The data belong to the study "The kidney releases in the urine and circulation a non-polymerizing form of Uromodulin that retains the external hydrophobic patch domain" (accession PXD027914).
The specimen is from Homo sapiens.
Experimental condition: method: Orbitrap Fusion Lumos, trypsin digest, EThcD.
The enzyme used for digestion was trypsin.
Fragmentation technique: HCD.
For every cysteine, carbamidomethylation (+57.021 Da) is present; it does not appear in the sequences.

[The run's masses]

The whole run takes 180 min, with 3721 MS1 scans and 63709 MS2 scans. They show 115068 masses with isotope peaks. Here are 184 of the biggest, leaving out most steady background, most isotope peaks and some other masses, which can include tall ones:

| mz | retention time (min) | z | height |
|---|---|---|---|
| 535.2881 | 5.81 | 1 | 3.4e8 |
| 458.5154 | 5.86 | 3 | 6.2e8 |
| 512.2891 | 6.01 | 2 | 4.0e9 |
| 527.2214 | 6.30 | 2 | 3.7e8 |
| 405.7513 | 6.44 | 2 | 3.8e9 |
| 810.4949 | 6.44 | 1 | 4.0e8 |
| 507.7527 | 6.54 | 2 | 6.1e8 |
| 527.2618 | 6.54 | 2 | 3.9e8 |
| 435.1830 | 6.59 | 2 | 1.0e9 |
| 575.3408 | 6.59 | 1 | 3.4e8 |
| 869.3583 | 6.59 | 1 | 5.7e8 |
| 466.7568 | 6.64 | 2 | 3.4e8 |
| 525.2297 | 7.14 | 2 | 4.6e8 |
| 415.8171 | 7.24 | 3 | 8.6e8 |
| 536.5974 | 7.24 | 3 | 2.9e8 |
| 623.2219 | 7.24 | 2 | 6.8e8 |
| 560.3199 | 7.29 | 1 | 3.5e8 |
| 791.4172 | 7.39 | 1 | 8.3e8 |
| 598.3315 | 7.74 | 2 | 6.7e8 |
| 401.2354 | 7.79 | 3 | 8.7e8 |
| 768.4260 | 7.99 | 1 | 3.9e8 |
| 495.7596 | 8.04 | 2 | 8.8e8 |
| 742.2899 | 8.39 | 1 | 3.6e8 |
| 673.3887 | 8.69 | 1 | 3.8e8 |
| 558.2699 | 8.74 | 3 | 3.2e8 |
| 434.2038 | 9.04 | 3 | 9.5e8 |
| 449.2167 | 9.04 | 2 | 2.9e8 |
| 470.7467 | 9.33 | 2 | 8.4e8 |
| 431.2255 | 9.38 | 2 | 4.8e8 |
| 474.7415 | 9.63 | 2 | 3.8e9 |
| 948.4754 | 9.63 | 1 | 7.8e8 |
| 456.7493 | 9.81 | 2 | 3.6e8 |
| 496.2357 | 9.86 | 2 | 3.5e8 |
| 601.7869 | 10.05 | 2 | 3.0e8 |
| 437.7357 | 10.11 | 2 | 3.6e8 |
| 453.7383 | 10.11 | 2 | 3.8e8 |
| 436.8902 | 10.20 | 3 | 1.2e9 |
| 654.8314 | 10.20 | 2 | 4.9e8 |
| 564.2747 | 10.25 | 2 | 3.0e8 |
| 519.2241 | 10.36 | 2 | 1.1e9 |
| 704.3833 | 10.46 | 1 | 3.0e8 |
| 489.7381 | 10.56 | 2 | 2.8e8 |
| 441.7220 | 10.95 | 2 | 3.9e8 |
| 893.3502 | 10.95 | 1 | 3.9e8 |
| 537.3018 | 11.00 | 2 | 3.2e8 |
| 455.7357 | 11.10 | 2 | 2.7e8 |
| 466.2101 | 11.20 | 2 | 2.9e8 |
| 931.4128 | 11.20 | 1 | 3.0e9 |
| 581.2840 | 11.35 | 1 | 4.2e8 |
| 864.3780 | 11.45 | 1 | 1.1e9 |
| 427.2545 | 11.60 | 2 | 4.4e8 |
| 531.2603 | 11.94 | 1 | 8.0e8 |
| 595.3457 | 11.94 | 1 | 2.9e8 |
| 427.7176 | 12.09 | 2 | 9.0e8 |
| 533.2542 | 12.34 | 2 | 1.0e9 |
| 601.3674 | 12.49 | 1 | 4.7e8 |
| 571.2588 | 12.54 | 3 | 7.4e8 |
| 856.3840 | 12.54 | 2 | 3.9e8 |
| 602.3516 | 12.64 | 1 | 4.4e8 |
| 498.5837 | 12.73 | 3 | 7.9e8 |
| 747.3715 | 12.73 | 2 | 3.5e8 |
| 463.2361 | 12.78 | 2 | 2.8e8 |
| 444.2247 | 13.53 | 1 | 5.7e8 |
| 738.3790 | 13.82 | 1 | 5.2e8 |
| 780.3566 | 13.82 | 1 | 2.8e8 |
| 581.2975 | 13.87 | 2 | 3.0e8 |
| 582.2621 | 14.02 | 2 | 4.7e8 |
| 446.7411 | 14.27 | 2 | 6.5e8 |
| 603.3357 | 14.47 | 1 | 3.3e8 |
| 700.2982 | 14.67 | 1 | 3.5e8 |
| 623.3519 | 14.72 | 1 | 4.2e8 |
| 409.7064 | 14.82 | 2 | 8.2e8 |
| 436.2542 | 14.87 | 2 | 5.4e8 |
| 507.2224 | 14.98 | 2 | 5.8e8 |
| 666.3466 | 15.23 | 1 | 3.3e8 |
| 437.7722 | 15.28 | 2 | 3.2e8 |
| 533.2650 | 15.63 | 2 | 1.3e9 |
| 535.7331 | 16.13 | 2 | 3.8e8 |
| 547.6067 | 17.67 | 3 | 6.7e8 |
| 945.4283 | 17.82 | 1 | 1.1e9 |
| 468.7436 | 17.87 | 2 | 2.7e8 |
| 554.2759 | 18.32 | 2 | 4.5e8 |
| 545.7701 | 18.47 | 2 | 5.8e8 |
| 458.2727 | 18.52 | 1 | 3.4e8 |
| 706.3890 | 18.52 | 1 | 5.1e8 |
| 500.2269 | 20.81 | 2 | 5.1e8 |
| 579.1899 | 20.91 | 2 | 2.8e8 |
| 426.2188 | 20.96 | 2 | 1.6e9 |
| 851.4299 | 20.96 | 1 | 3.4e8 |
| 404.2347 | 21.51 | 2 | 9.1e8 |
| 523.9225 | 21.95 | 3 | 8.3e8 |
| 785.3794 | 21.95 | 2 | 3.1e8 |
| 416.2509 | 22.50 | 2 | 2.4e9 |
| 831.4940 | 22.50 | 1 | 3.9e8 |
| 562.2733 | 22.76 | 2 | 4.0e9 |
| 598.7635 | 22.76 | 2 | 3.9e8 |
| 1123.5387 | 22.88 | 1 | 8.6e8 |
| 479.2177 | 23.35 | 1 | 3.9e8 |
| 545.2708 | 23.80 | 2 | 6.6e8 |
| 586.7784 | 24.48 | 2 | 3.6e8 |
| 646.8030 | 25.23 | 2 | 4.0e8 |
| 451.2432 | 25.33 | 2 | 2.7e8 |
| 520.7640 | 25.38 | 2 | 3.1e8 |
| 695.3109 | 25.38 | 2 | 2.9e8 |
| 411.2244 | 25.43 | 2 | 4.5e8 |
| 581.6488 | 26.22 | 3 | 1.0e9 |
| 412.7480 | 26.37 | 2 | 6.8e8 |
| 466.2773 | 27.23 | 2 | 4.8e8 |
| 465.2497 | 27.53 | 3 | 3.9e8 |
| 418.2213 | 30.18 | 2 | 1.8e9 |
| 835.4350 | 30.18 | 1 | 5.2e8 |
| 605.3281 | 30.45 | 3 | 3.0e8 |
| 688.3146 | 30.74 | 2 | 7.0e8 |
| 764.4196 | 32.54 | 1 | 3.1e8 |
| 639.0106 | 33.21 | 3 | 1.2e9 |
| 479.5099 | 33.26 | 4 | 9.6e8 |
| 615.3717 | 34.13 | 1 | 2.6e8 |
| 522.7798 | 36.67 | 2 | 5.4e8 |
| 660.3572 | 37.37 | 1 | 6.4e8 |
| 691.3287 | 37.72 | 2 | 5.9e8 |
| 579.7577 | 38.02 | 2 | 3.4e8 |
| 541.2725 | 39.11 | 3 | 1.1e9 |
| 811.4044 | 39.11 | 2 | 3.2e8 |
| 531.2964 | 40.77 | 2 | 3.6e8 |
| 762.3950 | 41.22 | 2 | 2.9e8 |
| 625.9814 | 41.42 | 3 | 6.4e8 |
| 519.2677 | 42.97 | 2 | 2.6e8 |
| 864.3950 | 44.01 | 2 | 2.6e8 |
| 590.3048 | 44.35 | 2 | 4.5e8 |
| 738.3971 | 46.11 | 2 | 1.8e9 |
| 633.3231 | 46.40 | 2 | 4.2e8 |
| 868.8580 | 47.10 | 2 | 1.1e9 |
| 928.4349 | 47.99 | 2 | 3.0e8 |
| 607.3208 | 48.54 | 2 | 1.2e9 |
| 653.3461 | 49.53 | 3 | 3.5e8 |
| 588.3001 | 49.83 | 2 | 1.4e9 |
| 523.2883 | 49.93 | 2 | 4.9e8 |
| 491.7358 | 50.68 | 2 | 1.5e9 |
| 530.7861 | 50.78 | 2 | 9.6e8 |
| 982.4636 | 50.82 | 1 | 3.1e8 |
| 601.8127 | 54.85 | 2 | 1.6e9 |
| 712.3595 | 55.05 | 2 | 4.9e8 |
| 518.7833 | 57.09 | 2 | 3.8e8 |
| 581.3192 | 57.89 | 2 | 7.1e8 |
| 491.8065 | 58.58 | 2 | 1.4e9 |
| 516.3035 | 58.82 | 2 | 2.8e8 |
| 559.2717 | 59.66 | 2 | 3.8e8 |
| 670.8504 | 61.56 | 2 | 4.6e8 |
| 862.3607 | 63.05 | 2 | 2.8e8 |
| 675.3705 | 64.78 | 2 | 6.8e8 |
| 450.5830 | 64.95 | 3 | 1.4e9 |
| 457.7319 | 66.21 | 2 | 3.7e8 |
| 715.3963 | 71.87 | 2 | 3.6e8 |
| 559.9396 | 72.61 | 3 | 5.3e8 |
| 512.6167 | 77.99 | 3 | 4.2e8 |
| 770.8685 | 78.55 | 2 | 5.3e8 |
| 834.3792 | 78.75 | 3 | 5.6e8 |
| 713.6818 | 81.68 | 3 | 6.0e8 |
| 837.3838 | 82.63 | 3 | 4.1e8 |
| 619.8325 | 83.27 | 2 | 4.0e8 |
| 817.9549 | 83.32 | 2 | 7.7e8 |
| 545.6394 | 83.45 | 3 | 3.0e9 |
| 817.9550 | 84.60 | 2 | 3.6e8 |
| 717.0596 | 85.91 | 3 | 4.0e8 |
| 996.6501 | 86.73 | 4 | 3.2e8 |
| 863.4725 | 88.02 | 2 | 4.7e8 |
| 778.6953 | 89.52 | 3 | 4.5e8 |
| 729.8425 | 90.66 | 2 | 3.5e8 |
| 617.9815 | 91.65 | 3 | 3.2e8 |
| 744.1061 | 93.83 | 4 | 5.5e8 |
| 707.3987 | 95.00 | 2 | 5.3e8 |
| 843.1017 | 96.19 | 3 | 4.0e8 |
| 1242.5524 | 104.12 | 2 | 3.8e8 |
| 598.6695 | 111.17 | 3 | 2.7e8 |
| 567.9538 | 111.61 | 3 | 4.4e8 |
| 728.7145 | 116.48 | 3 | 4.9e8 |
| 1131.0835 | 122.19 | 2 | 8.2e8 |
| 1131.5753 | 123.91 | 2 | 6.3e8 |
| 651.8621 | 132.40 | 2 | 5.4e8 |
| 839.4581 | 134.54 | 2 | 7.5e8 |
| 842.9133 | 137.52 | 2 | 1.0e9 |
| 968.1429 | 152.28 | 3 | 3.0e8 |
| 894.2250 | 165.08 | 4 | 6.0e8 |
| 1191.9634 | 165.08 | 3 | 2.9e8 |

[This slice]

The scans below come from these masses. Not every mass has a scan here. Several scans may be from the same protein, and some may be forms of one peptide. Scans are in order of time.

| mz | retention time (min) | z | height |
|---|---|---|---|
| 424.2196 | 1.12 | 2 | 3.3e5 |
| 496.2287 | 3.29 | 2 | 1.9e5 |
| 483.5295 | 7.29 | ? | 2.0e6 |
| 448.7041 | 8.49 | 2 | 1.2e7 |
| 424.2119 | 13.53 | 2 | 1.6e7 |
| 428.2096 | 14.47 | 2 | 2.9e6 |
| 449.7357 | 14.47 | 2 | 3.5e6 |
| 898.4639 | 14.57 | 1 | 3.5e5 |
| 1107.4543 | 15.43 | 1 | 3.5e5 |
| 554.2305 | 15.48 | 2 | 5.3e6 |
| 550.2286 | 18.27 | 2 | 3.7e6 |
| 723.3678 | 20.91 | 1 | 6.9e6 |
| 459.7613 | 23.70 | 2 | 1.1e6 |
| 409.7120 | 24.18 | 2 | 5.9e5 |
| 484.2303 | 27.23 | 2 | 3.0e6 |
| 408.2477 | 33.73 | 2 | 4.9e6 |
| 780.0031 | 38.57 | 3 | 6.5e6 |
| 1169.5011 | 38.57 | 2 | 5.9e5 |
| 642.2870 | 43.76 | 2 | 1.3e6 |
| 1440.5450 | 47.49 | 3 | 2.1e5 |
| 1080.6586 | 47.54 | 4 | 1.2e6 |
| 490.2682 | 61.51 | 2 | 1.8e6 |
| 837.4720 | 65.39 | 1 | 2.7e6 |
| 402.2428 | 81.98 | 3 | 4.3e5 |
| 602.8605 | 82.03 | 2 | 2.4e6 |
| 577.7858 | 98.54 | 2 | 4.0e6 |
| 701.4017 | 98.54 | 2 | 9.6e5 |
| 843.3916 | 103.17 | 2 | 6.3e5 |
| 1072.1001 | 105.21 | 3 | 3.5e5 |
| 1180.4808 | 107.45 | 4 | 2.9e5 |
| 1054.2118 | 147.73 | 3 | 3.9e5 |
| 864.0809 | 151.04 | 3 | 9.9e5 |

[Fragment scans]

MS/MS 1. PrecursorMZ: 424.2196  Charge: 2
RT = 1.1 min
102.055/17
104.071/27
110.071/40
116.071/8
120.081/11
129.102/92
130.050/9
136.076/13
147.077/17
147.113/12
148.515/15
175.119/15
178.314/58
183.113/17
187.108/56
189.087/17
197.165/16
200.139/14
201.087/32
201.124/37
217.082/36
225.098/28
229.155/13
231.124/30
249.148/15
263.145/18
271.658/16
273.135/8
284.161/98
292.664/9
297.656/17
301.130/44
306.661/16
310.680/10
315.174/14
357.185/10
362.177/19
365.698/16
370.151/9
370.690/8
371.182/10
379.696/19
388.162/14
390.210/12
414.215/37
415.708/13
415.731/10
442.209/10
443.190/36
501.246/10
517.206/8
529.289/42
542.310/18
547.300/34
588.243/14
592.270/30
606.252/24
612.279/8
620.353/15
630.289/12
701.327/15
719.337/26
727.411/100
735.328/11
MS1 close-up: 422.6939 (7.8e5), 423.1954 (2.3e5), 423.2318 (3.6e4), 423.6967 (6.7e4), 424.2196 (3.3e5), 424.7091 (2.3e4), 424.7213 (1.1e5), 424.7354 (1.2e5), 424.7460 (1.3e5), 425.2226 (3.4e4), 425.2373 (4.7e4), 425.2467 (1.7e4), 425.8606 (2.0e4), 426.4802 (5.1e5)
Peptide: KLYHSEA, 99%
Source protein: Alpha-1-antitrypsin (SERPINA1, P01009) (or a close relative)
Matched peaks: immonium E at 102.055, immonium H at 110.071, immonium Y at 136.076, y2-H2O at 201.087, b4-NH3++ at 263.145, b4++ at 271.658, b5-NH3++ at 306.661, b5++ at 315.174, internal-YHS-H2O at 370.151, b6-H2O++ at 370.690, b6-NH3++ at 371.182, b6++ at 379.696, internal-YHS at 388.162, internal-LYH at 414.215, p-NH3++ at 415.708, y4 at 443.190, internal-LYHS at 501.246, internal-YHSE at 517.206, b4 at 542.310, y5-H2O at 588.243, y5 at 606.252, y6-H2O at 701.327, y6 at 719.337

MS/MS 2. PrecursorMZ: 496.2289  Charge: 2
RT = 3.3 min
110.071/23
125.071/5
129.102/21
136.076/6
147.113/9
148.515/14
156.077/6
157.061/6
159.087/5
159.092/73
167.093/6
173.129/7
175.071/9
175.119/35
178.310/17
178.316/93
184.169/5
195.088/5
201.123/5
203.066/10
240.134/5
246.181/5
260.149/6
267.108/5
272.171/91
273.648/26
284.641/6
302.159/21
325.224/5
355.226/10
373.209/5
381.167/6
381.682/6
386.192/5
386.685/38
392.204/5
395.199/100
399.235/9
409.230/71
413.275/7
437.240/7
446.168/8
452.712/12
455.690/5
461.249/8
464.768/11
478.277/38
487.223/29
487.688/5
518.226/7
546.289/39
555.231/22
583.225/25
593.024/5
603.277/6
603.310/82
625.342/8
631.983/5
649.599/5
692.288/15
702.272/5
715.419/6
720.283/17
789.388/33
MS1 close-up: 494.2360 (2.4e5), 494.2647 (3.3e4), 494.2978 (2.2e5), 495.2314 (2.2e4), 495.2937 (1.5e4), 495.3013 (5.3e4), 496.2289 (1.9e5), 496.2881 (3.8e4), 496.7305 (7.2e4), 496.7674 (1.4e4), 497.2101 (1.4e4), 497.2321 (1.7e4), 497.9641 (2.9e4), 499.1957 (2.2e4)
Peptide: SDWGHHPR, 99%
Source protein: Low-density lipoprotein receptor-related protein 2 (LRP2, P98164)
Matched peaks: immonium H at 110.071, immonium W at 159.092, internal-GH-CO at 167.093, a2 at 175.071, y1 at 175.119, internal-GH at 195.088, b2 at 203.066, y2 at 272.171, y4++ at 273.648, y5++ at 302.159, internal-WGH at 381.167, y6-NH3++ at 386.685, y3-NH3 at 392.204, y6++ at 395.199, y3 at 409.230, b4 at 446.168, y7++ at 452.712, p-H2O++ at 487.223, internal-WGHH at 518.226, y4 at 546.289, a5 at 555.231, b5 at 583.225, y5 at 603.310, a6 at 692.288, b6-H2O at 702.272, b6 at 720.283, y6 at 789.388

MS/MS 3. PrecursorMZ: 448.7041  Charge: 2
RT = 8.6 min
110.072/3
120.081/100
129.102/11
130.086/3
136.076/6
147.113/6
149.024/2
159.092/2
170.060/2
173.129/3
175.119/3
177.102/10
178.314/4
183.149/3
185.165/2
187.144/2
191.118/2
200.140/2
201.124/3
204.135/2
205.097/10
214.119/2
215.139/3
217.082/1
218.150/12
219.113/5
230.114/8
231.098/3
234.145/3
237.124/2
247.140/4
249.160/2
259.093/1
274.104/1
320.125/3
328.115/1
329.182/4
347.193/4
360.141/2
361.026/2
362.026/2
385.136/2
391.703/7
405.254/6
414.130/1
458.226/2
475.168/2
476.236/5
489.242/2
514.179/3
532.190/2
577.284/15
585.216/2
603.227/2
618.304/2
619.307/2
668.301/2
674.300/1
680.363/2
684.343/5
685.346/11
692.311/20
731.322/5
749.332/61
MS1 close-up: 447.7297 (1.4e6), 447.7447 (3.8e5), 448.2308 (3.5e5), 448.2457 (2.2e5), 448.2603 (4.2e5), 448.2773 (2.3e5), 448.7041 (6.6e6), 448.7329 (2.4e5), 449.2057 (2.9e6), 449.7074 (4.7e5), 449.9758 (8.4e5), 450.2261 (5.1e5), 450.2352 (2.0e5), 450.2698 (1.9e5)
Peptide: FGDTEEAK, 99%
Source protein: Alpha-1-antitrypsin (SERPINA1, P01009)
Matched peaks: immonium F at 120.081, y1-H2O at 129.102, y1-NH3 at 130.086, y1 at 147.113, a2 at 177.102, y2-H2O at 200.140, y2-NH3 at 201.124, b2 at 205.097, internal-DT at 217.082, y2 at 218.150, internal-TE at 231.098, internal-EE at 259.093, internal-GDT at 274.104, b3 at 320.125, y3-H2O at 329.182, y3 at 347.193, internal-TEE at 360.141, y4-H2O at 458.226, internal-DTEE at 475.168, y4 at 476.236, y5 at 577.284, y6-H2O at 674.300, y6 at 692.311, y7-H2O at 731.322, y7 at 749.332

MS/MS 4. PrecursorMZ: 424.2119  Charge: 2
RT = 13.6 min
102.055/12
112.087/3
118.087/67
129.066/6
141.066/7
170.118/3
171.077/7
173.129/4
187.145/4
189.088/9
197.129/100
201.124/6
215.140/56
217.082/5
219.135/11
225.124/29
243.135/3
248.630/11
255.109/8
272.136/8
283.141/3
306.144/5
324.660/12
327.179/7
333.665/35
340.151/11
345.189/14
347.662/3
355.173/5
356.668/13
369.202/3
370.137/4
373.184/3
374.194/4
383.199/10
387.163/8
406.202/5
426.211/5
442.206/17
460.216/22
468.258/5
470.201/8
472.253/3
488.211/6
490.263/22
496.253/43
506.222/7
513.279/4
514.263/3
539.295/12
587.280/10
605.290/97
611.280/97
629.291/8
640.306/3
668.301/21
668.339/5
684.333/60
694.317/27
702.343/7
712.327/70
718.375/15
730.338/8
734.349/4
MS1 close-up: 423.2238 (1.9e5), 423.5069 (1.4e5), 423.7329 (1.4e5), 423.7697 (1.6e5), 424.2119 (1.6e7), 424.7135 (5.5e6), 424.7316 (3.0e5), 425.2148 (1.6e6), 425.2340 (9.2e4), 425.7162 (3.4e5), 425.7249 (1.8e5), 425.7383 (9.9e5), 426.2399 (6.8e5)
Peptide: ELDRDTV, 99%
Source protein: Alpha-1-antitrypsin (SERPINA1, P01009)
Matched peaks: a1 at 102.055, immonium R-NH3 at 112.087, y1 at 118.087, internal-DT-CO at 189.088, y2-H2O at 201.124, a2 at 215.140, internal-DT at 217.082, y2 at 219.135, b2-H2O at 225.124, b2 at 243.135, b4-H2O++ at 248.630, internal-DR at 272.136, b5-H2O++ at 306.144, b3-H2O at 340.151, internal-RDT-H2O at 355.173, b6-H2O++ at 356.668, internal-RDT at 373.184, internal-DRD at 387.163, y4-H2O at 472.253, internal-DRDT at 488.211, y4 at 490.263, b4-H2O at 496.253, b4 at 514.263, y5-H2O at 587.280, y5 at 605.290, b5-H2O at 611.280, b5 at 629.291, a6 at 702.343, b6-H2O at 712.327, y6 at 718.375, b6 at 730.338

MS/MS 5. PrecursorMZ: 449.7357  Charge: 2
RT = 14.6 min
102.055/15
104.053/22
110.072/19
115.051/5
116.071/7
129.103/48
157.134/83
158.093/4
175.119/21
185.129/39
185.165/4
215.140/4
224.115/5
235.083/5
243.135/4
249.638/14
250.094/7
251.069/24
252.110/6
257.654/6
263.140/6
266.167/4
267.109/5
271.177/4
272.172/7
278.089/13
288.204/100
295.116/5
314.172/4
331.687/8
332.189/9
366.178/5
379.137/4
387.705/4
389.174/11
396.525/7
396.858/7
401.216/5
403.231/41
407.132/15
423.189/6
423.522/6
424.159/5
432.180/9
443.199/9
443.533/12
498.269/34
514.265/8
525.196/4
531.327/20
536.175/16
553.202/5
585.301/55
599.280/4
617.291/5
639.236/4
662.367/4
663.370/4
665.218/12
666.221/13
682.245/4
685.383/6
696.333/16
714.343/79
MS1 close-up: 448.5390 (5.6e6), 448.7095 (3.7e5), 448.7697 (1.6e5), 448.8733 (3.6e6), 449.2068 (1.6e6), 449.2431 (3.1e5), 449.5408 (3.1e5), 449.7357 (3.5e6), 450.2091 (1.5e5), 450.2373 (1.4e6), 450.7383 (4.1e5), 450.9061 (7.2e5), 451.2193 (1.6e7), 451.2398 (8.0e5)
Peptide: ALESPERP, 99%
Source protein: Phosphoglycerate kinase 1 (PGK1, P00558)
Matched peaks: immonium E at 102.055, y1 at 116.071, a2 at 157.134, b2 at 185.129, y4++ at 249.638, y2 at 272.172, b3 at 314.172, y3 at 401.216, y4 at 498.269, y5 at 585.301, y6-H2O at 696.333, y6 at 714.343

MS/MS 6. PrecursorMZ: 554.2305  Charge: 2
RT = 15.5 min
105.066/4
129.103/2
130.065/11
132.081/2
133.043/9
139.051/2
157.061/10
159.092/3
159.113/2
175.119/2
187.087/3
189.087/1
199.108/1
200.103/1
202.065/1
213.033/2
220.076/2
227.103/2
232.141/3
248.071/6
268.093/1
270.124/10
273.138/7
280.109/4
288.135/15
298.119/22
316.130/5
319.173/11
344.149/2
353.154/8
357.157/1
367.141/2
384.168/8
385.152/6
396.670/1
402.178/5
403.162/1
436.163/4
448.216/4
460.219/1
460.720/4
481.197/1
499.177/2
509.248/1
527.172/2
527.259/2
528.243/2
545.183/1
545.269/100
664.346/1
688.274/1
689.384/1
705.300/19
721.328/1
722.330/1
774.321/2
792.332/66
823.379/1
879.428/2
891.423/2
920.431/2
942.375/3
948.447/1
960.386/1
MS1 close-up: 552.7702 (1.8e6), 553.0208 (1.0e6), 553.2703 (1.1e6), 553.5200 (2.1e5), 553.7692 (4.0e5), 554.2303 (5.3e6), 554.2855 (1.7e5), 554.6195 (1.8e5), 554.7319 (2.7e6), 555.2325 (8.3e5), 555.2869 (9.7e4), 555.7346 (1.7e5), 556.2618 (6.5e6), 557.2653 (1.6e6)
Peptide: EWSCPESGR, 99%
Source protein: Low-density lipoprotein receptor-related protein 2 (LRP2, P98164)
Matched peaks: immonium C(cam) at 133.043, immonium W at 159.092, y1 at 175.119, internal-PE-CO at 199.108, internal-SC-CO at 220.076, internal-PE at 227.103, y2 at 232.141, internal-SC at 248.071, y5++ at 273.138, a2 at 288.135, b2-H2O at 298.119, b2 at 316.130, y3 at 319.173, y6-H2O++ at 344.149, y6++ at 353.154, b3-H2O at 385.152, y7++ at 396.670, b3 at 403.162, y4 at 448.216, y8-NH3++ at 481.197, y5-H2O at 527.259, y5-NH3 at 528.243, b4-H2O at 545.183, y5 at 545.269, y6-NH3 at 688.274, y6 at 705.300, y7-H2O at 774.321, y7 at 792.332

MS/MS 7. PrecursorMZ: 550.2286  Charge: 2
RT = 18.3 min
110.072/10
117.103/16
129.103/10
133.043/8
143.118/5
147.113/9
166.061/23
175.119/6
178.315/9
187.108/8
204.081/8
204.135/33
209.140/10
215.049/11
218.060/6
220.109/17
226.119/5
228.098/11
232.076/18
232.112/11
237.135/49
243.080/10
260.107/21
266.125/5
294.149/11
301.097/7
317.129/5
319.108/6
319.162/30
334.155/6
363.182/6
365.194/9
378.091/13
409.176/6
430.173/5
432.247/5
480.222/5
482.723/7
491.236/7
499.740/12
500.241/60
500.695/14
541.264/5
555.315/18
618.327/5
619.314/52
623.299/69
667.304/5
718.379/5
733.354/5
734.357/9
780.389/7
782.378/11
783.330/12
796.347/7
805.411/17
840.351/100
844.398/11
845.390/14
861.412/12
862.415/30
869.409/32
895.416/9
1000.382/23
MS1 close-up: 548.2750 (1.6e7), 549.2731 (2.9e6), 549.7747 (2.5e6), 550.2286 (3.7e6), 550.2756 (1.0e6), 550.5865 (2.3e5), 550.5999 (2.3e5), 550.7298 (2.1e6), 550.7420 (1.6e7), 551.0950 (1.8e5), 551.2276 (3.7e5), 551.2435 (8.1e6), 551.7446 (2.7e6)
Peptide: VCGCPYGMR, 99%
Source protein: Low-density lipoprotein receptor-related protein 2 (LRP2, P98164)
Matched peaks: immonium C(cam) at 133.043, y1 at 175.119, a2 at 232.112, b2 at 260.107, b3 at 317.129, y3 at 363.182, internal-CGC at 378.091, y8++ at 500.695, y5 at 623.299, y6 at 783.330, y7 at 840.351, y8 at 1000.382

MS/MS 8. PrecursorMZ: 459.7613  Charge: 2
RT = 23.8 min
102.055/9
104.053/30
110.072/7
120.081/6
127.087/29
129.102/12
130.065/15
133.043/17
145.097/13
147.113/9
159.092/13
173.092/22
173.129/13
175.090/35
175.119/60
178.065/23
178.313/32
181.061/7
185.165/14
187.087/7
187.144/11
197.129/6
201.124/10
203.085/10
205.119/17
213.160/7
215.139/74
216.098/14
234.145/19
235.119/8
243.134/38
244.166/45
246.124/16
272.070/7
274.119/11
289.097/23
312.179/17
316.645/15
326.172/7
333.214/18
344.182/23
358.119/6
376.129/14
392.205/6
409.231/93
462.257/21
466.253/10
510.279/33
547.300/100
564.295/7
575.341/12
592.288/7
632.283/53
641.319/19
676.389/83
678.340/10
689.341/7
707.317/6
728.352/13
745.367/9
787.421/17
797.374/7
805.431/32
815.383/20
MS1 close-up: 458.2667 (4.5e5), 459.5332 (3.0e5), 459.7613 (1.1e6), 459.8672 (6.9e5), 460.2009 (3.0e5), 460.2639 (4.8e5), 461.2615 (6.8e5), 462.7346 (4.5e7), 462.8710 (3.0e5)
Peptide: LETIEVSK, 99%
Source protein: Low-density lipoprotein receptor-related protein 2 (LRP2, P98164)
Matched peaks: immonium E at 102.055, y1-H2O at 129.102, y1 at 147.113, a2 at 215.139, y2 at 234.145, b2 at 243.134, b3-H2O at 326.172, y3 at 333.214, b3 at 344.182, y4 at 462.257, y5 at 575.341, y6 at 676.389, y7-H2O at 787.421, y7 at 805.431

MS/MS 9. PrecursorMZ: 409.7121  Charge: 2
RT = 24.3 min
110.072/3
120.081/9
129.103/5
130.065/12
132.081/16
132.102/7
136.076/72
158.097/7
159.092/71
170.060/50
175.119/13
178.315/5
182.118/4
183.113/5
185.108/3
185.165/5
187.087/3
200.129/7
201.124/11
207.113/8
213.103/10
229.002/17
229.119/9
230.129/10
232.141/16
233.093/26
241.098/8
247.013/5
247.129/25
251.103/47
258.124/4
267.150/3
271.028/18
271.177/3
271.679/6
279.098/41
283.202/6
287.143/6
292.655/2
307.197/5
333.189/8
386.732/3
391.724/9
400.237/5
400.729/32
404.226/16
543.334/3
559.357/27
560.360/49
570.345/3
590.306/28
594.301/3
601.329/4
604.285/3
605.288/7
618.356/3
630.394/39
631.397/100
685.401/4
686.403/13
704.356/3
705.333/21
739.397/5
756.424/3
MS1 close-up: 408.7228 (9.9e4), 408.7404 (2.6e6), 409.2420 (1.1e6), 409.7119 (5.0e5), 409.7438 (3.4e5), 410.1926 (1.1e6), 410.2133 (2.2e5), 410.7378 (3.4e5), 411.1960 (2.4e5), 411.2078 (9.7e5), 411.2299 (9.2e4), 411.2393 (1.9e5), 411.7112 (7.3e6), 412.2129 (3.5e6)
Peptide: IDWAASR, 80%
Source protein: Low-density lipoprotein receptor-related protein 2 (LRP2, P98164), if the peptide is right
Matched peaks: immonium W at 159.092, y1 at 175.119, a2 at 201.124, b2 at 229.119, y5-NH3++ at 287.143, y3 at 333.189, y4 at 404.226, y5 at 590.306, y6 at 705.333

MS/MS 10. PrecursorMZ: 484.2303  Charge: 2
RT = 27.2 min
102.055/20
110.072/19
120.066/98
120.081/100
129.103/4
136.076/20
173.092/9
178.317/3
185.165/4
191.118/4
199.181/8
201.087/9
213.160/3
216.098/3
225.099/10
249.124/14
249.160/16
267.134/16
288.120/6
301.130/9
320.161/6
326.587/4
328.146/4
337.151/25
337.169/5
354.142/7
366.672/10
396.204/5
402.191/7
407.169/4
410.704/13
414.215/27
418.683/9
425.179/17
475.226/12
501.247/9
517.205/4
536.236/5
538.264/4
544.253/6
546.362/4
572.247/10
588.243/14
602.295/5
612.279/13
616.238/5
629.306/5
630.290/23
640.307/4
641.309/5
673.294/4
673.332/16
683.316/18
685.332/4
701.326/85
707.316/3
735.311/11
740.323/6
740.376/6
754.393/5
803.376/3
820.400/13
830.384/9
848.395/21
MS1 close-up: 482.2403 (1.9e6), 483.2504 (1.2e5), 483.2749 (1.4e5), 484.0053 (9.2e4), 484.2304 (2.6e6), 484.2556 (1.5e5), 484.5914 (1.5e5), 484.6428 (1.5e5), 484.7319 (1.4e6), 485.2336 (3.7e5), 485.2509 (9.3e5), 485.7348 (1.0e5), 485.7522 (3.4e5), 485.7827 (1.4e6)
Peptide: LYHSEAFT, 98%
Source protein: Alpha-1-antitrypsin (SERPINA1, P01009)
Matched peaks: y1-H2O at 102.055, immonium H at 110.072, y1 at 120.066, immonium F at 120.081, immonium Y at 136.076, internal-EA-CO at 173.092, internal-EA at 201.087, internal-HS at 225.099, y2-H2O at 249.124, a2 at 249.160, y2 at 267.134, internal-SEA at 288.120, internal-YH at 301.130, y3-H2O at 320.161, y6-H2O++ at 337.151, internal-HSE at 354.142, b3-H2O at 396.204, b3 at 414.215, y7-H2O++ at 418.683, internal-HSEA at 425.179, p-H2O++ at 475.226, b4 at 501.247, internal-YHSE at 517.205, y5-H2O at 536.236, a5 at 602.295, b5-H2O at 612.279, b5 at 630.290, y6-H2O at 673.294, a6 at 673.332, b6-H2O at 683.316, b6 at 701.326, a7 at 820.400, b7-H2O at 830.384, b7 at 848.395

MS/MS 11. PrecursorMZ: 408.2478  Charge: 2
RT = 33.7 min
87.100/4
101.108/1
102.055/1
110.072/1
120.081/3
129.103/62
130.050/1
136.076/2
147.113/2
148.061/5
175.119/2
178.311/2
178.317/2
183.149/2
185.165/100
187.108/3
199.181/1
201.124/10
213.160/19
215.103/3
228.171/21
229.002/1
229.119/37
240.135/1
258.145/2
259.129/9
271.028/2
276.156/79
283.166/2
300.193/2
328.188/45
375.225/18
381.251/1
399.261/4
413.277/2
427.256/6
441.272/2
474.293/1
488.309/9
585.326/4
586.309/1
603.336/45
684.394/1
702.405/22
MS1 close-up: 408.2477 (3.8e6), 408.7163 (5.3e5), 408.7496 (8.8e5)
Peptide: IVDLVKE, 99%
Source protein: Alpha-1-antitrypsin (SERPINA1, P01009)
Matched peaks: immonium K at 101.108, immonium E at 102.055, y1-H2O at 130.050, y1 at 148.061, a2 at 185.165, internal-VD-CO at 187.108, internal-DL-CO at 201.124, b2 at 213.160, internal-VD at 215.103, internal-VK at 228.171, internal-DL at 229.119, y2-H2O at 258.145, y2-NH3 at 259.129, y2 at 276.156, a3 at 300.193, b3 at 328.188, y3 at 375.225, a4 at 413.277, internal-VDLV at 427.256, b4 at 441.272, y4 at 488.309, y5-H2O at 585.326, y5-NH3 at 586.309, y5 at 603.336, y6-H2O at 684.394, y6 at 702.405

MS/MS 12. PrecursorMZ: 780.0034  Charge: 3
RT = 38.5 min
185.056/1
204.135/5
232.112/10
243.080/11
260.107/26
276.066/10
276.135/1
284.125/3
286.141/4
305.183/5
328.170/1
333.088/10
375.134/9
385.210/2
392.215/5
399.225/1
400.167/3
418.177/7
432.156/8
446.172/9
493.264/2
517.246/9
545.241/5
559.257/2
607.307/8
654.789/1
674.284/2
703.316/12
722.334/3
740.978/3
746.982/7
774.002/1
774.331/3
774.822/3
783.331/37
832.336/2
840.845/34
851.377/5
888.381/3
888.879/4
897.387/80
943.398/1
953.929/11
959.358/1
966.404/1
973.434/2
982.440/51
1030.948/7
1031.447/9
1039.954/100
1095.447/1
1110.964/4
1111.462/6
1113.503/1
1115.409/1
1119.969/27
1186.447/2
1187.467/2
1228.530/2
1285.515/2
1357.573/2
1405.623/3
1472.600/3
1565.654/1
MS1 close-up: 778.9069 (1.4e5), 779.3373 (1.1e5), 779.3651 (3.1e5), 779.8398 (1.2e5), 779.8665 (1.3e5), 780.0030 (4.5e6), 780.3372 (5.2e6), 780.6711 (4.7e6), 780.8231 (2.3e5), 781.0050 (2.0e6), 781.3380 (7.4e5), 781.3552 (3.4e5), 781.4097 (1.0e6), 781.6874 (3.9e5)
Peptide: VCDGILDCPGREDEN[+0.9840]NTSTGK, 95%
Source protein: Low-density lipoprotein receptor-related protein 2 (LRP2, P98164)
Matched peaks: y2 at 204.135, a2 at 232.112, b2 at 260.107, internal-CD at 276.066, internal-DGI at 286.141, y3 at 305.183, internal-CDG at 333.088, b3 at 375.134, y4 at 392.215, internal-DGIL at 399.225, b4 at 432.156, internal-CDGI at 446.172, y5 at 493.264, a5 at 517.246, b5 at 545.241, y6 at 607.307, y12++ at 654.789, y13++ at 703.316, y7 at 722.334, y20+++ at 746.982, p-H2O+++ at 774.002, p-NH3+++ at 774.331, y14-NH3++ at 774.822, y14++ at 783.331, y15-NH3++ at 832.336, y15++ at 840.845, y8 at 851.377, y16-H2O++ at 888.381, y16-NH3++ at 888.879, y16++ at 897.387, y17++ at 953.929, y9 at 966.404, y18-H2O++ at 973.434, y18++ at 982.440, y19-H2O++ at 1030.948, y19-NH3++ at 1031.447, y19++ at 1039.954, y10 at 1095.447, y20-H2O++ at 1110.964, y20-NH3++ at 1111.462, y20++ at 1119.969, y13 at 1405.623, y14 at 1565.654

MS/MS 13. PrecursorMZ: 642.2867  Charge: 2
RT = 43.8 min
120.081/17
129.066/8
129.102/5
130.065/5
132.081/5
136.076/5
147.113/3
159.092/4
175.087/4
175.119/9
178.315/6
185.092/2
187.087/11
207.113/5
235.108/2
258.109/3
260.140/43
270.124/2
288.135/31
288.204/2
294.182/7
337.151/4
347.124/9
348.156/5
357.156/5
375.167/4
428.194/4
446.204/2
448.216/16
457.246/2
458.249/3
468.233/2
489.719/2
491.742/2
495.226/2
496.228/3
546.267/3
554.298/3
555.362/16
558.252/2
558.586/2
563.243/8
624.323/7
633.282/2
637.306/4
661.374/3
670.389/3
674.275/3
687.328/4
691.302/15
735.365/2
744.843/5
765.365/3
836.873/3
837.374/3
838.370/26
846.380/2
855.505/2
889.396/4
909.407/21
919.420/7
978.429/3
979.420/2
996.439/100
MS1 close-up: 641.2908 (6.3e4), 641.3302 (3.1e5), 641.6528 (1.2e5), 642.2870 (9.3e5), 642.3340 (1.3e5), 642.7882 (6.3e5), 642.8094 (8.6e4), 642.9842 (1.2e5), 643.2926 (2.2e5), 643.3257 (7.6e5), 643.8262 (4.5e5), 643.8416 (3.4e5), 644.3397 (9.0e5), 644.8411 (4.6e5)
Peptide: TWSAFQN[+0.9840]GTDR, 99%
Source protein: Low-density lipoprotein receptor-related protein 2 (LRP2, P98164)
Matched peaks: immonium F at 120.081, immonium W at 159.092, y1 at 175.119, a2 at 260.140, b2-H2O at 270.124, b2 at 288.135, y6-H2O++ at 337.151, b3-H2O at 357.156, b3 at 375.167, b4-H2O at 428.194, b4 at 446.204, y4 at 448.216, y9-H2O++ at 489.719, y5 at 563.243, p-H2O++ at 633.282, y6-NH3 at 674.275, y6 at 691.302, y7 at 838.370, y8 at 909.407, y9-H2O at 978.429, y9-NH3 at 979.420, y9 at 996.439

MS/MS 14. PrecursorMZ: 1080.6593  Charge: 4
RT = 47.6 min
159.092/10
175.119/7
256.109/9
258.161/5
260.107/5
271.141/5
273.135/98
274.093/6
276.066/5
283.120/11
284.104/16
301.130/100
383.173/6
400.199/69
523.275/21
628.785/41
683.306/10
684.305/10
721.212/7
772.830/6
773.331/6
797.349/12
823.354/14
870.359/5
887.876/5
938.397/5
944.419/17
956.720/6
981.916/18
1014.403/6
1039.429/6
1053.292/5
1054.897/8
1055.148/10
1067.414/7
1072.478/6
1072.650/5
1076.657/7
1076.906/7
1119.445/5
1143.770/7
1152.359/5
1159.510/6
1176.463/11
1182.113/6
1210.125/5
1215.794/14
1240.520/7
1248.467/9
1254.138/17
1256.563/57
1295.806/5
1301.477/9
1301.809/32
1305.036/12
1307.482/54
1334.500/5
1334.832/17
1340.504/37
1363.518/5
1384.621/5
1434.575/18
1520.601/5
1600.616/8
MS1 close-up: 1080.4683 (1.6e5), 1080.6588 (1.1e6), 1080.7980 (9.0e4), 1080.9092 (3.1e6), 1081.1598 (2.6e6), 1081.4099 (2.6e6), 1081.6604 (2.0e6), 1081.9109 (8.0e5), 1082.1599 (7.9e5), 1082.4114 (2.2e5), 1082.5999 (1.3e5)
Peptide: NWVCDTDNDCGDGSDEKNCN[+0.9840]STETCQPSQFNCPNHR, 95%
Source protein: Low-density lipoprotein receptor-related protein 2 (LRP2, P98164)
Matched peaks: immonium W at 159.092, y1 at 175.119, internal-VC at 260.107, a2 at 273.135, internal-CD at 276.066, b2-H2O at 283.120, b2-NH3 at 284.104, b2 at 301.130, b3-NH3 at 383.173, b3 at 400.199, y4 at 523.275, y10++ at 628.785, y5 at 683.306, y11-NH3++ at 684.305, y12++ at 772.830, y12++ iso1 at 773.331, y6 at 797.349, y13++ at 823.354, y21+++ at 870.359, y14++ at 887.876, y15++ at 938.397, y7 at 944.419, y24+++ at 956.720, y16++ at 981.916, y17++ at 1039.429, y27+++ at 1067.414, y8 at 1072.478, y18++ at 1119.445, y29+++ at 1143.770, y9 at 1159.510, y19++ at 1176.463, y30+++ at 1182.113, y31+++ at 1215.794, y20++ at 1240.520, y32+++ at 1254.138, y10 at 1256.563, y21++ at 1305.036, y33+++ at 1307.482, y34+++ at 1340.504, y11 at 1384.621, y24++ at 1434.575, y26++ at 1520.601, y27++ at 1600.616

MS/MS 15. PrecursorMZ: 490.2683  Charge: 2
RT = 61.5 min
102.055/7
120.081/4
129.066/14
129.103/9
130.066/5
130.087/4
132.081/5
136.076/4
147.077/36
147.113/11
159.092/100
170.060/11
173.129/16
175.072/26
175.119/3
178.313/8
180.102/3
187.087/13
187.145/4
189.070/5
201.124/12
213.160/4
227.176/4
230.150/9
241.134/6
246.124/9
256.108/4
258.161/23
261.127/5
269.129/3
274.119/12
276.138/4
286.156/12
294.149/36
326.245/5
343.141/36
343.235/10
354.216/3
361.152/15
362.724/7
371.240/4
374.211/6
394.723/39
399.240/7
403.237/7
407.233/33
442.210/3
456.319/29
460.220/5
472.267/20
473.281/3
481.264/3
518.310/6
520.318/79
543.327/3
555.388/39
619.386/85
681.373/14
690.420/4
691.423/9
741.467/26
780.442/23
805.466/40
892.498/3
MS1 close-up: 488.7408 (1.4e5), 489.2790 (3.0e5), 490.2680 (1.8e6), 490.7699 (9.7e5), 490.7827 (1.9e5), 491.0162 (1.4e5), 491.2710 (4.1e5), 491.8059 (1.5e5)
Peptide: SSWVLLM[+15.9949]K, 99%
Source protein: Alpha-1-antitrypsin (SERPINA1, P01009)
Matched peaks: y1-H2O at 129.103, y1-NH3 at 130.087, a2 at 147.077, y1 at 147.113, immonium W at 159.092, b2 at 175.072, internal-VL at 213.160, internal-LL at 227.176, y2-CH4SO at 230.150, internal-SW-CO at 246.124, internal-SW-H2O at 256.108, internal-WV-CO at 258.161, internal-LM[+15.9949] at 261.127, internal-SW at 274.119, y2-H2O at 276.138, internal-WV at 286.156, y2 at 294.149, internal-VLL at 326.245, b3-H2O at 343.141, y3-CH4SO at 343.235, b3 at 361.152, y6-CH4SO++ at 371.240, internal-LLM[+15.9949] at 374.211, y6-NH3++ at 394.723, internal-WVL at 399.240, y6++ at 403.237, y3 at 407.233, b4-H2O at 442.210, y4-CH4SO at 456.319, b4 at 460.220, internal-VLLM[+15.9949] at 473.281, p-H2O++ at 481.264, y4 at 520.318, y5-CH4SO at 555.388, y5 at 619.386, y6-CH4SO at 741.467, y6 at 805.466, y7 at 892.498

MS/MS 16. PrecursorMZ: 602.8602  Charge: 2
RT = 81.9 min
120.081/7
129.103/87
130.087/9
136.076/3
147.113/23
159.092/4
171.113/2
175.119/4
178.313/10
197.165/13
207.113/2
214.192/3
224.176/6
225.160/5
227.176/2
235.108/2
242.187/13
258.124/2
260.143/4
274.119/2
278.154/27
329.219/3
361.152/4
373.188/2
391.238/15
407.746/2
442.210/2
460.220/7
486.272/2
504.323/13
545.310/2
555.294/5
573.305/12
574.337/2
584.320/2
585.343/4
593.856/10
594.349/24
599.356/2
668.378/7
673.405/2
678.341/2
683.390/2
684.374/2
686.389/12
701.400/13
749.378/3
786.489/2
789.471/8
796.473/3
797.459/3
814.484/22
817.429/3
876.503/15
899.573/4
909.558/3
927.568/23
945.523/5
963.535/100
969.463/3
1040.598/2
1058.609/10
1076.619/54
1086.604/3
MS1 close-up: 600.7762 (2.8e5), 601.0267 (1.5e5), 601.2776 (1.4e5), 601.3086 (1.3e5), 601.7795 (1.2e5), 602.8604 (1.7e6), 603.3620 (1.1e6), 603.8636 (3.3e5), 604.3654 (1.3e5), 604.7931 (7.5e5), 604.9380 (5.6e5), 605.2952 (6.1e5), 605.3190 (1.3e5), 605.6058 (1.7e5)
Peptide: KLSSWVLLMK, 99%
Source protein: Alpha-1-antitrypsin (SERPINA1, P01009)
Matched peaks: y1-H2O at 129.103, y1-NH3 at 130.087, y1 at 147.113, immonium W at 159.092, a2 at 214.192, b2-H2O at 224.176, b2-NH3 at 225.160, internal-LL at 227.176, b2 at 242.187, y2-H2O at 260.143, internal-SW at 274.119, y2 at 278.154, b3 at 329.219, internal-SSW at 361.152, internal-SWV at 373.188, y3 at 391.238, b7++ at 407.746, internal-SSWV at 460.220, internal-SWVL at 486.272, y4 at 504.323, b5-H2O at 584.320, p-H2O++ at 593.856, p-NH3++ at 594.349, a6 at 673.405, b6-H2O at 683.390, b6-NH3 at 684.374, b6 at 701.400, a7 at 786.489, y6 at 789.471, b7-H2O at 796.473, b7-NH3 at 797.459, b7 at 814.484, y7 at 876.503, a8 at 899.573, b8-H2O at 909.558, b8 at 927.568, y8-H2O at 945.523, y8 at 963.535, b9-H2O at 1040.598, b9 at 1058.609, y9 at 1076.619

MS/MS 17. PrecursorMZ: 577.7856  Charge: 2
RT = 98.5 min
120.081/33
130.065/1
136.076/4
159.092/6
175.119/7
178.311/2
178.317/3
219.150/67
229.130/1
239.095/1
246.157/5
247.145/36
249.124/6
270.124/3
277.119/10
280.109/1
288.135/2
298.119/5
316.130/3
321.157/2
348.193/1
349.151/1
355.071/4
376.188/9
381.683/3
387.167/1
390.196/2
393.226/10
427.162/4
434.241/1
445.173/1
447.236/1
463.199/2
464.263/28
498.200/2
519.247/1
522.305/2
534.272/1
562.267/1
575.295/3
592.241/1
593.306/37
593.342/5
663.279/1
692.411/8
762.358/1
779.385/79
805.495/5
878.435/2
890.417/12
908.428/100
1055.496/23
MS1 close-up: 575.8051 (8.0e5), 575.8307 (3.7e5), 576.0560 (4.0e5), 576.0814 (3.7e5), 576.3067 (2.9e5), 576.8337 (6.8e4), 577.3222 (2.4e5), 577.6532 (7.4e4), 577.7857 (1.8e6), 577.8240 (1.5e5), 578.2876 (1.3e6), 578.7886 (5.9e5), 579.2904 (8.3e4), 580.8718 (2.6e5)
Peptide: VFEWEAFAR, 99%
Source protein: Phosphoglycerate kinase 1 (PGK1, P00558)
Matched peaks: immonium F at 120.081, immonium W at 159.092, y1 at 175.119, a2 at 219.150, y2 at 246.157, b2 at 247.145, internal-FE-CO at 249.124, internal-FE at 277.119, internal-EW-CO at 288.135, internal-EW-H2O at 298.119, internal-EW at 316.130, a3 at 348.193, b3 at 376.188, y6-NH3++ at 381.683, internal-WEA at 387.167, y6++ at 390.196, y3 at 393.226, internal-EWE-H2O at 427.162, internal-EWE at 445.173, y4-NH3 at 447.236, internal-FEW at 463.199, y4 at 464.263, y8-H2O++ at 519.247, a4 at 534.272, b4 at 562.267, y5-H2O at 575.295, internal-FEWE at 592.241, y5 at 593.306, y6 at 779.385, y7-H2O at 890.417, y7 at 908.428, y8 at 1055.496

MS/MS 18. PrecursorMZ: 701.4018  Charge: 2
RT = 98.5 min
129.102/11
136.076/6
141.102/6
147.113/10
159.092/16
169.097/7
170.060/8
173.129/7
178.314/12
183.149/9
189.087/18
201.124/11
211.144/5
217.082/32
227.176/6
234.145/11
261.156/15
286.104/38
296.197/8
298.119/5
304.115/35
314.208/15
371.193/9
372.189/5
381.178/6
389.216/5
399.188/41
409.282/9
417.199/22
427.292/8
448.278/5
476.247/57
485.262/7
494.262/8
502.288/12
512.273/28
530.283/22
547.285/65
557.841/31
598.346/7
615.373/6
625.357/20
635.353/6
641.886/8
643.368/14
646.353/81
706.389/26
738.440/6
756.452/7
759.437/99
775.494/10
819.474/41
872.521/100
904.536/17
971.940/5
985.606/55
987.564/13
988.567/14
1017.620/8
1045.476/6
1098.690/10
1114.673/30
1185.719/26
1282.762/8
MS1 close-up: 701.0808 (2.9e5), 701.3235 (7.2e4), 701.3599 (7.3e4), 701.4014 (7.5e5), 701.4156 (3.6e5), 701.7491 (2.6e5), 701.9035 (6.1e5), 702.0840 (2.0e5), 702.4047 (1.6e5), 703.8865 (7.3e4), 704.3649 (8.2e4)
Peptide: SESLLLLVASQNK, 99%
Source protein: Low-density lipoprotein receptor-related protein 2 (LRP2, P98164)
Matched peaks: y1-H2O at 129.102, y1 at 147.113, internal-SL-CO at 173.129, a2 at 189.087, internal-SL at 201.124, b2 at 217.082, internal-LL at 227.176, y2 at 261.156, b3-H2O at 286.104, internal-SLL-H2O at 296.197, b3 at 304.115, internal-SLL at 314.208, y3-NH3 at 372.189, y3 at 389.216, b4-H2O at 399.188, b4 at 417.199, internal-SLLL at 427.292, y4 at 476.247, a5 at 502.288, b5-H2O at 512.273, b5 at 530.283, y5 at 547.285, a6 at 615.373, b6-H2O at 625.357, b6 at 643.368, y6 at 646.353, b7-H2O at 738.440, b7 at 756.452, y7 at 759.437, y8 at 872.521, y9 at 985.606, y10 at 1098.690, y11 at 1185.719

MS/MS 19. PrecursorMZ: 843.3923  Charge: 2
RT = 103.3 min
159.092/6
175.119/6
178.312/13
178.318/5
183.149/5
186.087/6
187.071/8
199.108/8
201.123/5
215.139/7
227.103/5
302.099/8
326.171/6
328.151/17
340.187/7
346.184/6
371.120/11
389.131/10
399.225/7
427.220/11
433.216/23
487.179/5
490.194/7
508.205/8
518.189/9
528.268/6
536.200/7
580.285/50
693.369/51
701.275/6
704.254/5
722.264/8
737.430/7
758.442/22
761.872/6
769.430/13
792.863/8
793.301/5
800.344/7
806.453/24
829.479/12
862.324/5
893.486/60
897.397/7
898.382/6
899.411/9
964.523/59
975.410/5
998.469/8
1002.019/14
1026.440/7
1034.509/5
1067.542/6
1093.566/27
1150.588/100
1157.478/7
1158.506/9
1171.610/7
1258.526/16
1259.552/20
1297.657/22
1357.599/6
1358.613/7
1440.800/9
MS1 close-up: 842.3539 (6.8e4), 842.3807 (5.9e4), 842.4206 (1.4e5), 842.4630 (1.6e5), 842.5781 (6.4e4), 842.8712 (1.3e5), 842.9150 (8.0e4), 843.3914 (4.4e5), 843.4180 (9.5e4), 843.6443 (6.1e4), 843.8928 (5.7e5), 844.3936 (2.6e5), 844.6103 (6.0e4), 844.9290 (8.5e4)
Peptide: AN[+0.9840]DSFGEASIIFSNGR, 98%
Source protein: Low-density lipoprotein receptor-related protein 2 (LRP2, P98164)
Matched peaks: y1 at 175.119, b2 at 187.071, internal-SI at 201.123, b3 at 302.099, y3 at 346.184, b4-H2O at 371.120, b4 at 389.131, y4 at 433.216, a5 at 508.205, b5-H2O at 518.189, b5 at 536.200, y5 at 580.285, y6 at 693.369, b7-H2O at 704.254, b7 at 722.264, b8 at 793.301, y7 at 806.453, b9-H2O at 862.324, y8 at 893.486, y9 at 964.523, b10-H2O at 975.410, y10 at 1093.566, y11 at 1150.588, y12 at 1297.657

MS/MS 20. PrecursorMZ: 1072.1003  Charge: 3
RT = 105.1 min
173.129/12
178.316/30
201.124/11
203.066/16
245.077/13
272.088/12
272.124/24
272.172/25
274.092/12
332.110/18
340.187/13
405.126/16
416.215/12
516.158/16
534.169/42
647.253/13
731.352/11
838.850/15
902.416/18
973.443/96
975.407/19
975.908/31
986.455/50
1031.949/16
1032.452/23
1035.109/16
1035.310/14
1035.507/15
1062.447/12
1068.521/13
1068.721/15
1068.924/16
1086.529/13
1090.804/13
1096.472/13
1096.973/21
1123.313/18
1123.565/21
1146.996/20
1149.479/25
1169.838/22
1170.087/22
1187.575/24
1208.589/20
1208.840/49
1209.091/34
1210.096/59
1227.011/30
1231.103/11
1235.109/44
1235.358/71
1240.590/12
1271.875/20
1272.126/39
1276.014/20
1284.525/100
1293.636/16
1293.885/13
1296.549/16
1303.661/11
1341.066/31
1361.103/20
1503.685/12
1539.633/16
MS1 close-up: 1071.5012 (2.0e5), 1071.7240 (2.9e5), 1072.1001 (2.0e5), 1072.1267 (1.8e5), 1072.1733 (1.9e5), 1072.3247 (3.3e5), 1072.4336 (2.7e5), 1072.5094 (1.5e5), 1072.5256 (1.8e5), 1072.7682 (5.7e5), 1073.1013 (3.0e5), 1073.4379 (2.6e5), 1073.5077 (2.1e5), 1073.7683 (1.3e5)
Peptide: DSSDEIN[+0.9840]CTEICLHNEFSCGNGECIPR, 99%
Source protein: Low-density lipoprotein receptor-related protein 2 (LRP2, P98164)
Matched peaks: b2 at 203.066, b3-H2O at 272.088, y2 at 272.172, internal-SDE at 332.110, b4 at 405.126, b5-H2O at 516.158, b5 at 534.169, b6 at 647.253, y6 at 731.352, y14++ at 838.850, y8 at 902.416, y16++ at 975.407, y16++ iso1 at 975.908, y17++ at 1031.949, y17++ iso1 at 1032.452, y9 at 1062.447, y18++ at 1096.472, y18++ iso1 at 1096.973, y19++ at 1146.996, y10 at 1149.479, y20++ at 1227.011, y21-NH3++ at 1276.014, y21++ at 1284.525, y11 at 1296.549, y22++ at 1341.066, y13 at 1539.633

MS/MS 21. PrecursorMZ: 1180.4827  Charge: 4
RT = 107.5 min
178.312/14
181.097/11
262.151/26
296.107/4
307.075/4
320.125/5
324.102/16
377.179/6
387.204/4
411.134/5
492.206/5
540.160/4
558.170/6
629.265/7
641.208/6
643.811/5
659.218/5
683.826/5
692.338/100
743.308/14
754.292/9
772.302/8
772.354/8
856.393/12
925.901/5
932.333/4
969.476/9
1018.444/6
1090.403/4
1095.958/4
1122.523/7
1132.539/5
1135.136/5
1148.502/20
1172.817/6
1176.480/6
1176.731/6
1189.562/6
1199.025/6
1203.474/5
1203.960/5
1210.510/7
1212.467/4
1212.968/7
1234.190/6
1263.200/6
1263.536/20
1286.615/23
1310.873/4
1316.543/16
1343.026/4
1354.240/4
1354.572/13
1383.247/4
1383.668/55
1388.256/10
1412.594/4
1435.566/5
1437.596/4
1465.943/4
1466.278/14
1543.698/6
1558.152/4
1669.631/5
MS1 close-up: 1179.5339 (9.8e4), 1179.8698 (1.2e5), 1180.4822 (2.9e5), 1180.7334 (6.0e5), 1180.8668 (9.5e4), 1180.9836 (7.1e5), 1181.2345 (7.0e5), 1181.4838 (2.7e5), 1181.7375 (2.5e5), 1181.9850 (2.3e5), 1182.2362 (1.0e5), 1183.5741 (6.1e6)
Peptide: YCSM[+15.9949]TLCSALNCQYQCHETPYGGACFCPPGYIINHN[+0.9840]DSR, 98%
Source protein: Low-density lipoprotein receptor-related protein 2 (LRP2, P98164)
Matched peaks: y2 at 262.151, a2 at 296.107, b2 at 324.102, y3 at 377.179, b3 at 411.134, y4 at 492.206, b4-H2O at 540.160, b4 at 558.170, y5 at 629.265, b5-H2O at 641.208, y11++ at 643.811, b5 at 659.218, y12-NH3++ at 683.826, y12++ at 692.338, y6 at 743.308, b6-H2O at 754.292, b6 at 772.302, y13++ at 772.354, y7 at 856.393, y15++ at 925.901, b7 at 932.333, y8 at 969.476, y18++ at 1018.444, b9 at 1090.403, y9 at 1132.539, y20++ at 1148.502, y29+++ at 1172.817, y10 at 1189.562, y21++ at 1199.025, b19-NH3++ at 1203.960, y30+++ at 1210.510, b19++ at 1212.467, b19++ iso1 at 1212.968, y31+++ at 1234.190, y32+++ at 1263.200, y22++ at 1263.536, y11 at 1286.615, y33+++ at 1316.543, y34+++ at 1354.240, y34+++ iso1 at 1354.572, y12 at 1383.668, y37+++ at 1465.943, y37+++ iso1 at 1466.278, y13 at 1543.698

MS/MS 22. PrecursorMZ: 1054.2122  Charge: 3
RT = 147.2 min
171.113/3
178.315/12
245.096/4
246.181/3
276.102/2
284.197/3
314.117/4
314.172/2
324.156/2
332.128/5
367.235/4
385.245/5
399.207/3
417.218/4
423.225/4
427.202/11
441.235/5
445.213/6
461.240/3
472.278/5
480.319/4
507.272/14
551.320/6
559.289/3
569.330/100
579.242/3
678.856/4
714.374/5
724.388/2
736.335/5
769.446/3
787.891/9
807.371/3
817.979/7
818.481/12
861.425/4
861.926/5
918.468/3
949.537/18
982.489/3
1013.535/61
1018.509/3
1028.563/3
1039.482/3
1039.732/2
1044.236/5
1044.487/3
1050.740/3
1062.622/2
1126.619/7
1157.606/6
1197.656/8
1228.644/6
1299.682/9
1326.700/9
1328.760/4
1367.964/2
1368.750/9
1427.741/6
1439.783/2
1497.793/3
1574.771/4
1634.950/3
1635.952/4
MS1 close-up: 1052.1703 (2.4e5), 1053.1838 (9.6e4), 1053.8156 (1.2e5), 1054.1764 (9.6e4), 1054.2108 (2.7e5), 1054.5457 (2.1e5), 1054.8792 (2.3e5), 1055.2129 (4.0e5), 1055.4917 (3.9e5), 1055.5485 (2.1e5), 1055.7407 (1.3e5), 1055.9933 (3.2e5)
Peptide: AVLTIDEKGTEAAGAM[+15.9949]FLEAIPM[+15.9949]SIPPEVK, 99%
Source protein: Alpha-1-antitrypsin (SERPINA1, P01009)
Matched peaks: b2 at 171.113, internal-PM[+15.9949] at 245.096, y2 at 246.181, internal-GAM[+15.9949] at 276.102, b3 at 284.197, internal-PM[+15.9949]S-H2O at 314.117, internal-LEA at 314.172, internal-PPE at 324.156, internal-PM[+15.9949]S at 332.128, b4-H2O at 367.235, b4 at 385.245, internal-PPEV at 423.225, internal-IPM[+15.9949]S at 445.213, internal-FLEA at 461.240, y4 at 472.278, b5-H2O at 480.319, y9++ at 507.272, y5-H2O at 551.320, y5 at 569.330, b14++ at 678.856, b15++ at 714.374, b7-H2O at 724.388, y7 at 769.446, b16++ at 787.891, b17++ at 861.425, b17++ iso1 at 861.926, y9-CH4SO at 949.537, b19++ at 982.489, y9 at 1013.535, b10 at 1028.563, y10-CH4SO at 1062.622, y10 at 1126.619, b11 at 1157.606, y11 at 1197.656, b12 at 1228.644, b13 at 1299.682, y12 at 1326.700, b15 at 1427.741, y13 at 1439.783, b16 at 1574.771

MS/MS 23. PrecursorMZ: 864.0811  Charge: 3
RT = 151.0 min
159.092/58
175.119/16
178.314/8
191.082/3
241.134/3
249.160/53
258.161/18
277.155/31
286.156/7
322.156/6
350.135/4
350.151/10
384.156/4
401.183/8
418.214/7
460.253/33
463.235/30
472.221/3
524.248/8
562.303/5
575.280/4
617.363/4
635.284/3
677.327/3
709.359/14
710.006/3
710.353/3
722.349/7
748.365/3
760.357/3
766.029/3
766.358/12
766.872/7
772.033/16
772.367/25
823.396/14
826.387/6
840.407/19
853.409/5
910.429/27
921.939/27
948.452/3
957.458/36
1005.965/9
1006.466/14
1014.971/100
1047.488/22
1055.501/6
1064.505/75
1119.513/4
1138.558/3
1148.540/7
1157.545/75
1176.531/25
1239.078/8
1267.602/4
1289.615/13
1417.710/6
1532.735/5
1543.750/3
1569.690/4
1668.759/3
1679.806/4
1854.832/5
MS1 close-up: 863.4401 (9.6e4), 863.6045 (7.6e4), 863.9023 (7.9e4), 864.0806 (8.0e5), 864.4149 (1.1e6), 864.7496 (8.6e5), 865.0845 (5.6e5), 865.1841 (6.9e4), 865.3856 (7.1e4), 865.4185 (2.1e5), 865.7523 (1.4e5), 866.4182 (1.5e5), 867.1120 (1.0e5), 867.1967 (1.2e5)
Peptide: LYWVDAYFDKIEHSTFDGLDR, 99%
Source protein: Low-density lipoprotein receptor-related protein 2 (LRP2, P98164)
Matched peaks: immonium W at 159.092, y1 at 175.119, a2 at 249.160, internal-WV-CO at 258.161, b2 at 277.155, internal-WV at 286.156, internal-YW-CO at 322.156, internal-DAY at 350.135, internal-YW at 350.151, internal-WVD at 401.183, y4 at 460.253, b3 at 463.235, internal-WVDA at 472.221, y9++ at 524.248, b4 at 562.303, y5 at 575.280, b5 at 677.327, y12++ at 709.359, y18+++ at 710.006, y6 at 722.349, b6 at 748.365, y13++ at 766.872, y19+++ at 772.033, y19+++ iso1 at 772.367, y7 at 823.396, y20+++ at 826.387, y14++ at 840.407, y8 at 910.429, y15++ at 921.939, y16-H2O++ at 948.452, y16++ at 957.458, y17-H2O++ at 1005.965, y17-NH3++ at 1006.466, y17++ at 1014.971, y9 at 1047.488, y18-H2O++ at 1055.501, y18++ at 1064.505, y19-H2O++ at 1148.540, y19++ at 1157.545, y10 at 1176.531, y20++ at 1239.078, y11 at 1289.615, y12 at 1417.710, y13 at 1532.735, b12 at 1543.750, y14 at 1679.806

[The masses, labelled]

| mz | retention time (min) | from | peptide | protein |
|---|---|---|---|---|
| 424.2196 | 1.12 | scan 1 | KLYHSEA | SERPINA1 (or a close relative) |
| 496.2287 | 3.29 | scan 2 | SDWGHHPR | LRP2 |
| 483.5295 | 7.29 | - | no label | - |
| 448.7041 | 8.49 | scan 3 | FGDTEEAK | SERPINA1 |
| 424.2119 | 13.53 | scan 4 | ELDRDTV | SERPINA1 |
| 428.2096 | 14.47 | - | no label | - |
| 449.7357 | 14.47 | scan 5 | ALESPERP | PGK1 |
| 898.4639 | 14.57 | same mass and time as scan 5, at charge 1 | ALESPERP | PGK1 |
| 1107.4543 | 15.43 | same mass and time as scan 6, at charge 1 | EWSCPESGR | LRP2 |
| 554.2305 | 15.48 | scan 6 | EWSCPESGR | LRP2 |
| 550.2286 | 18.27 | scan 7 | VCGCPYGMR | LRP2 |
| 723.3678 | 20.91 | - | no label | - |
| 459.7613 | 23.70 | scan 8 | LETIEVSK | LRP2 |
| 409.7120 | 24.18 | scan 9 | IDWAASR (uncertain) | LRP2, if the peptide is right |
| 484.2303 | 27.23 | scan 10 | LYHSEAFT | SERPINA1 |
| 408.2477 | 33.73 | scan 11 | IVDLVKE | SERPINA1 |
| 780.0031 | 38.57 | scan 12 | VCDGILDCPGREDEN[+0.9840]NTSTGK | LRP2 |
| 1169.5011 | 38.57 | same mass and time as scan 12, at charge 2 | VCDGILDCPGREDEN[+0.9840]NTSTGK | LRP2 |
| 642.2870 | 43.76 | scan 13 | TWSAFQN[+0.9840]GTDR | LRP2 |
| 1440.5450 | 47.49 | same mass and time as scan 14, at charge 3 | NWVCDTDNDCGDGSDEKNCN[+0.9840]STETCQPSQFNCPNHR | LRP2 |
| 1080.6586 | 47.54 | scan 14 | NWVCDTDNDCGDGSDEKNCN[+0.9840]STETCQPSQFNCPNHR | LRP2 |
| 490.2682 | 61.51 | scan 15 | SSWVLLM[+15.9949]K | SERPINA1 |
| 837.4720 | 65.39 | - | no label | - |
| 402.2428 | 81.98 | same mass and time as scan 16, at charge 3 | KLSSWVLLMK | SERPINA1 |
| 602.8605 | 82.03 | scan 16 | KLSSWVLLMK | SERPINA1 |
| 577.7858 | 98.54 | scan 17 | VFEWEAFAR | PGK1 |
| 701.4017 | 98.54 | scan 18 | SESLLLLVASQNK | LRP2 |
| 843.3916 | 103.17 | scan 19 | AN[+0.9840]DSFGEASIIFSNGR | LRP2 |
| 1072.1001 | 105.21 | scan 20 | DSSDEIN[+0.9840]CTEICLHNEFSCGNGECIPR | LRP2 |
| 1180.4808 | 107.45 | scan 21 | YCSM[+15.9949]TLCSALNCQYQCHETPYGGACFCPPGYIINHN[+0.9840]DSR | LRP2 |
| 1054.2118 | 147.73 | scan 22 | AVLTIDEKGTEAAGAM[+15.9949]FLEAIPM[+15.9949]SIPPEVK | SERPINA1 |
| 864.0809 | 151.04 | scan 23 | LYWVDAYFDKIEHSTFDGLDR | LRP2 |

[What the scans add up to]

- Scans 1, 3, 4, 10, 11, 15, 16 and 22: 8 peptides of Alpha-1-antitrypsin (SERPINA1, P01009). These scans cover residues 160-168, 171-178, 193-205, 258-267 and 360-389 of its 418 residues. 1 of the peptides could also come from a close relative.
- Scans 2, 6, 7, 8, 12, 13, 14, 18, 19, 20, 21 and 23: 12 peptides of Low-density lipoprotein receptor-related protein 2 (LRP2, P98164). These scans cover residues 172-198, 270-278, 285-344, 387-402, 884-904, 997-1005, 1125-1160, 1433-1445, 1490-1500, 1530-1537 and 1571-1578 of its 4655 residues. Scan 9 may belong here too.
- Scans 5 and 17: 2 peptides of Phosphoglycerate kinase 1 (PGK1, P00558). These scans cover residues 200-207 and 342-350 of its 417 residues.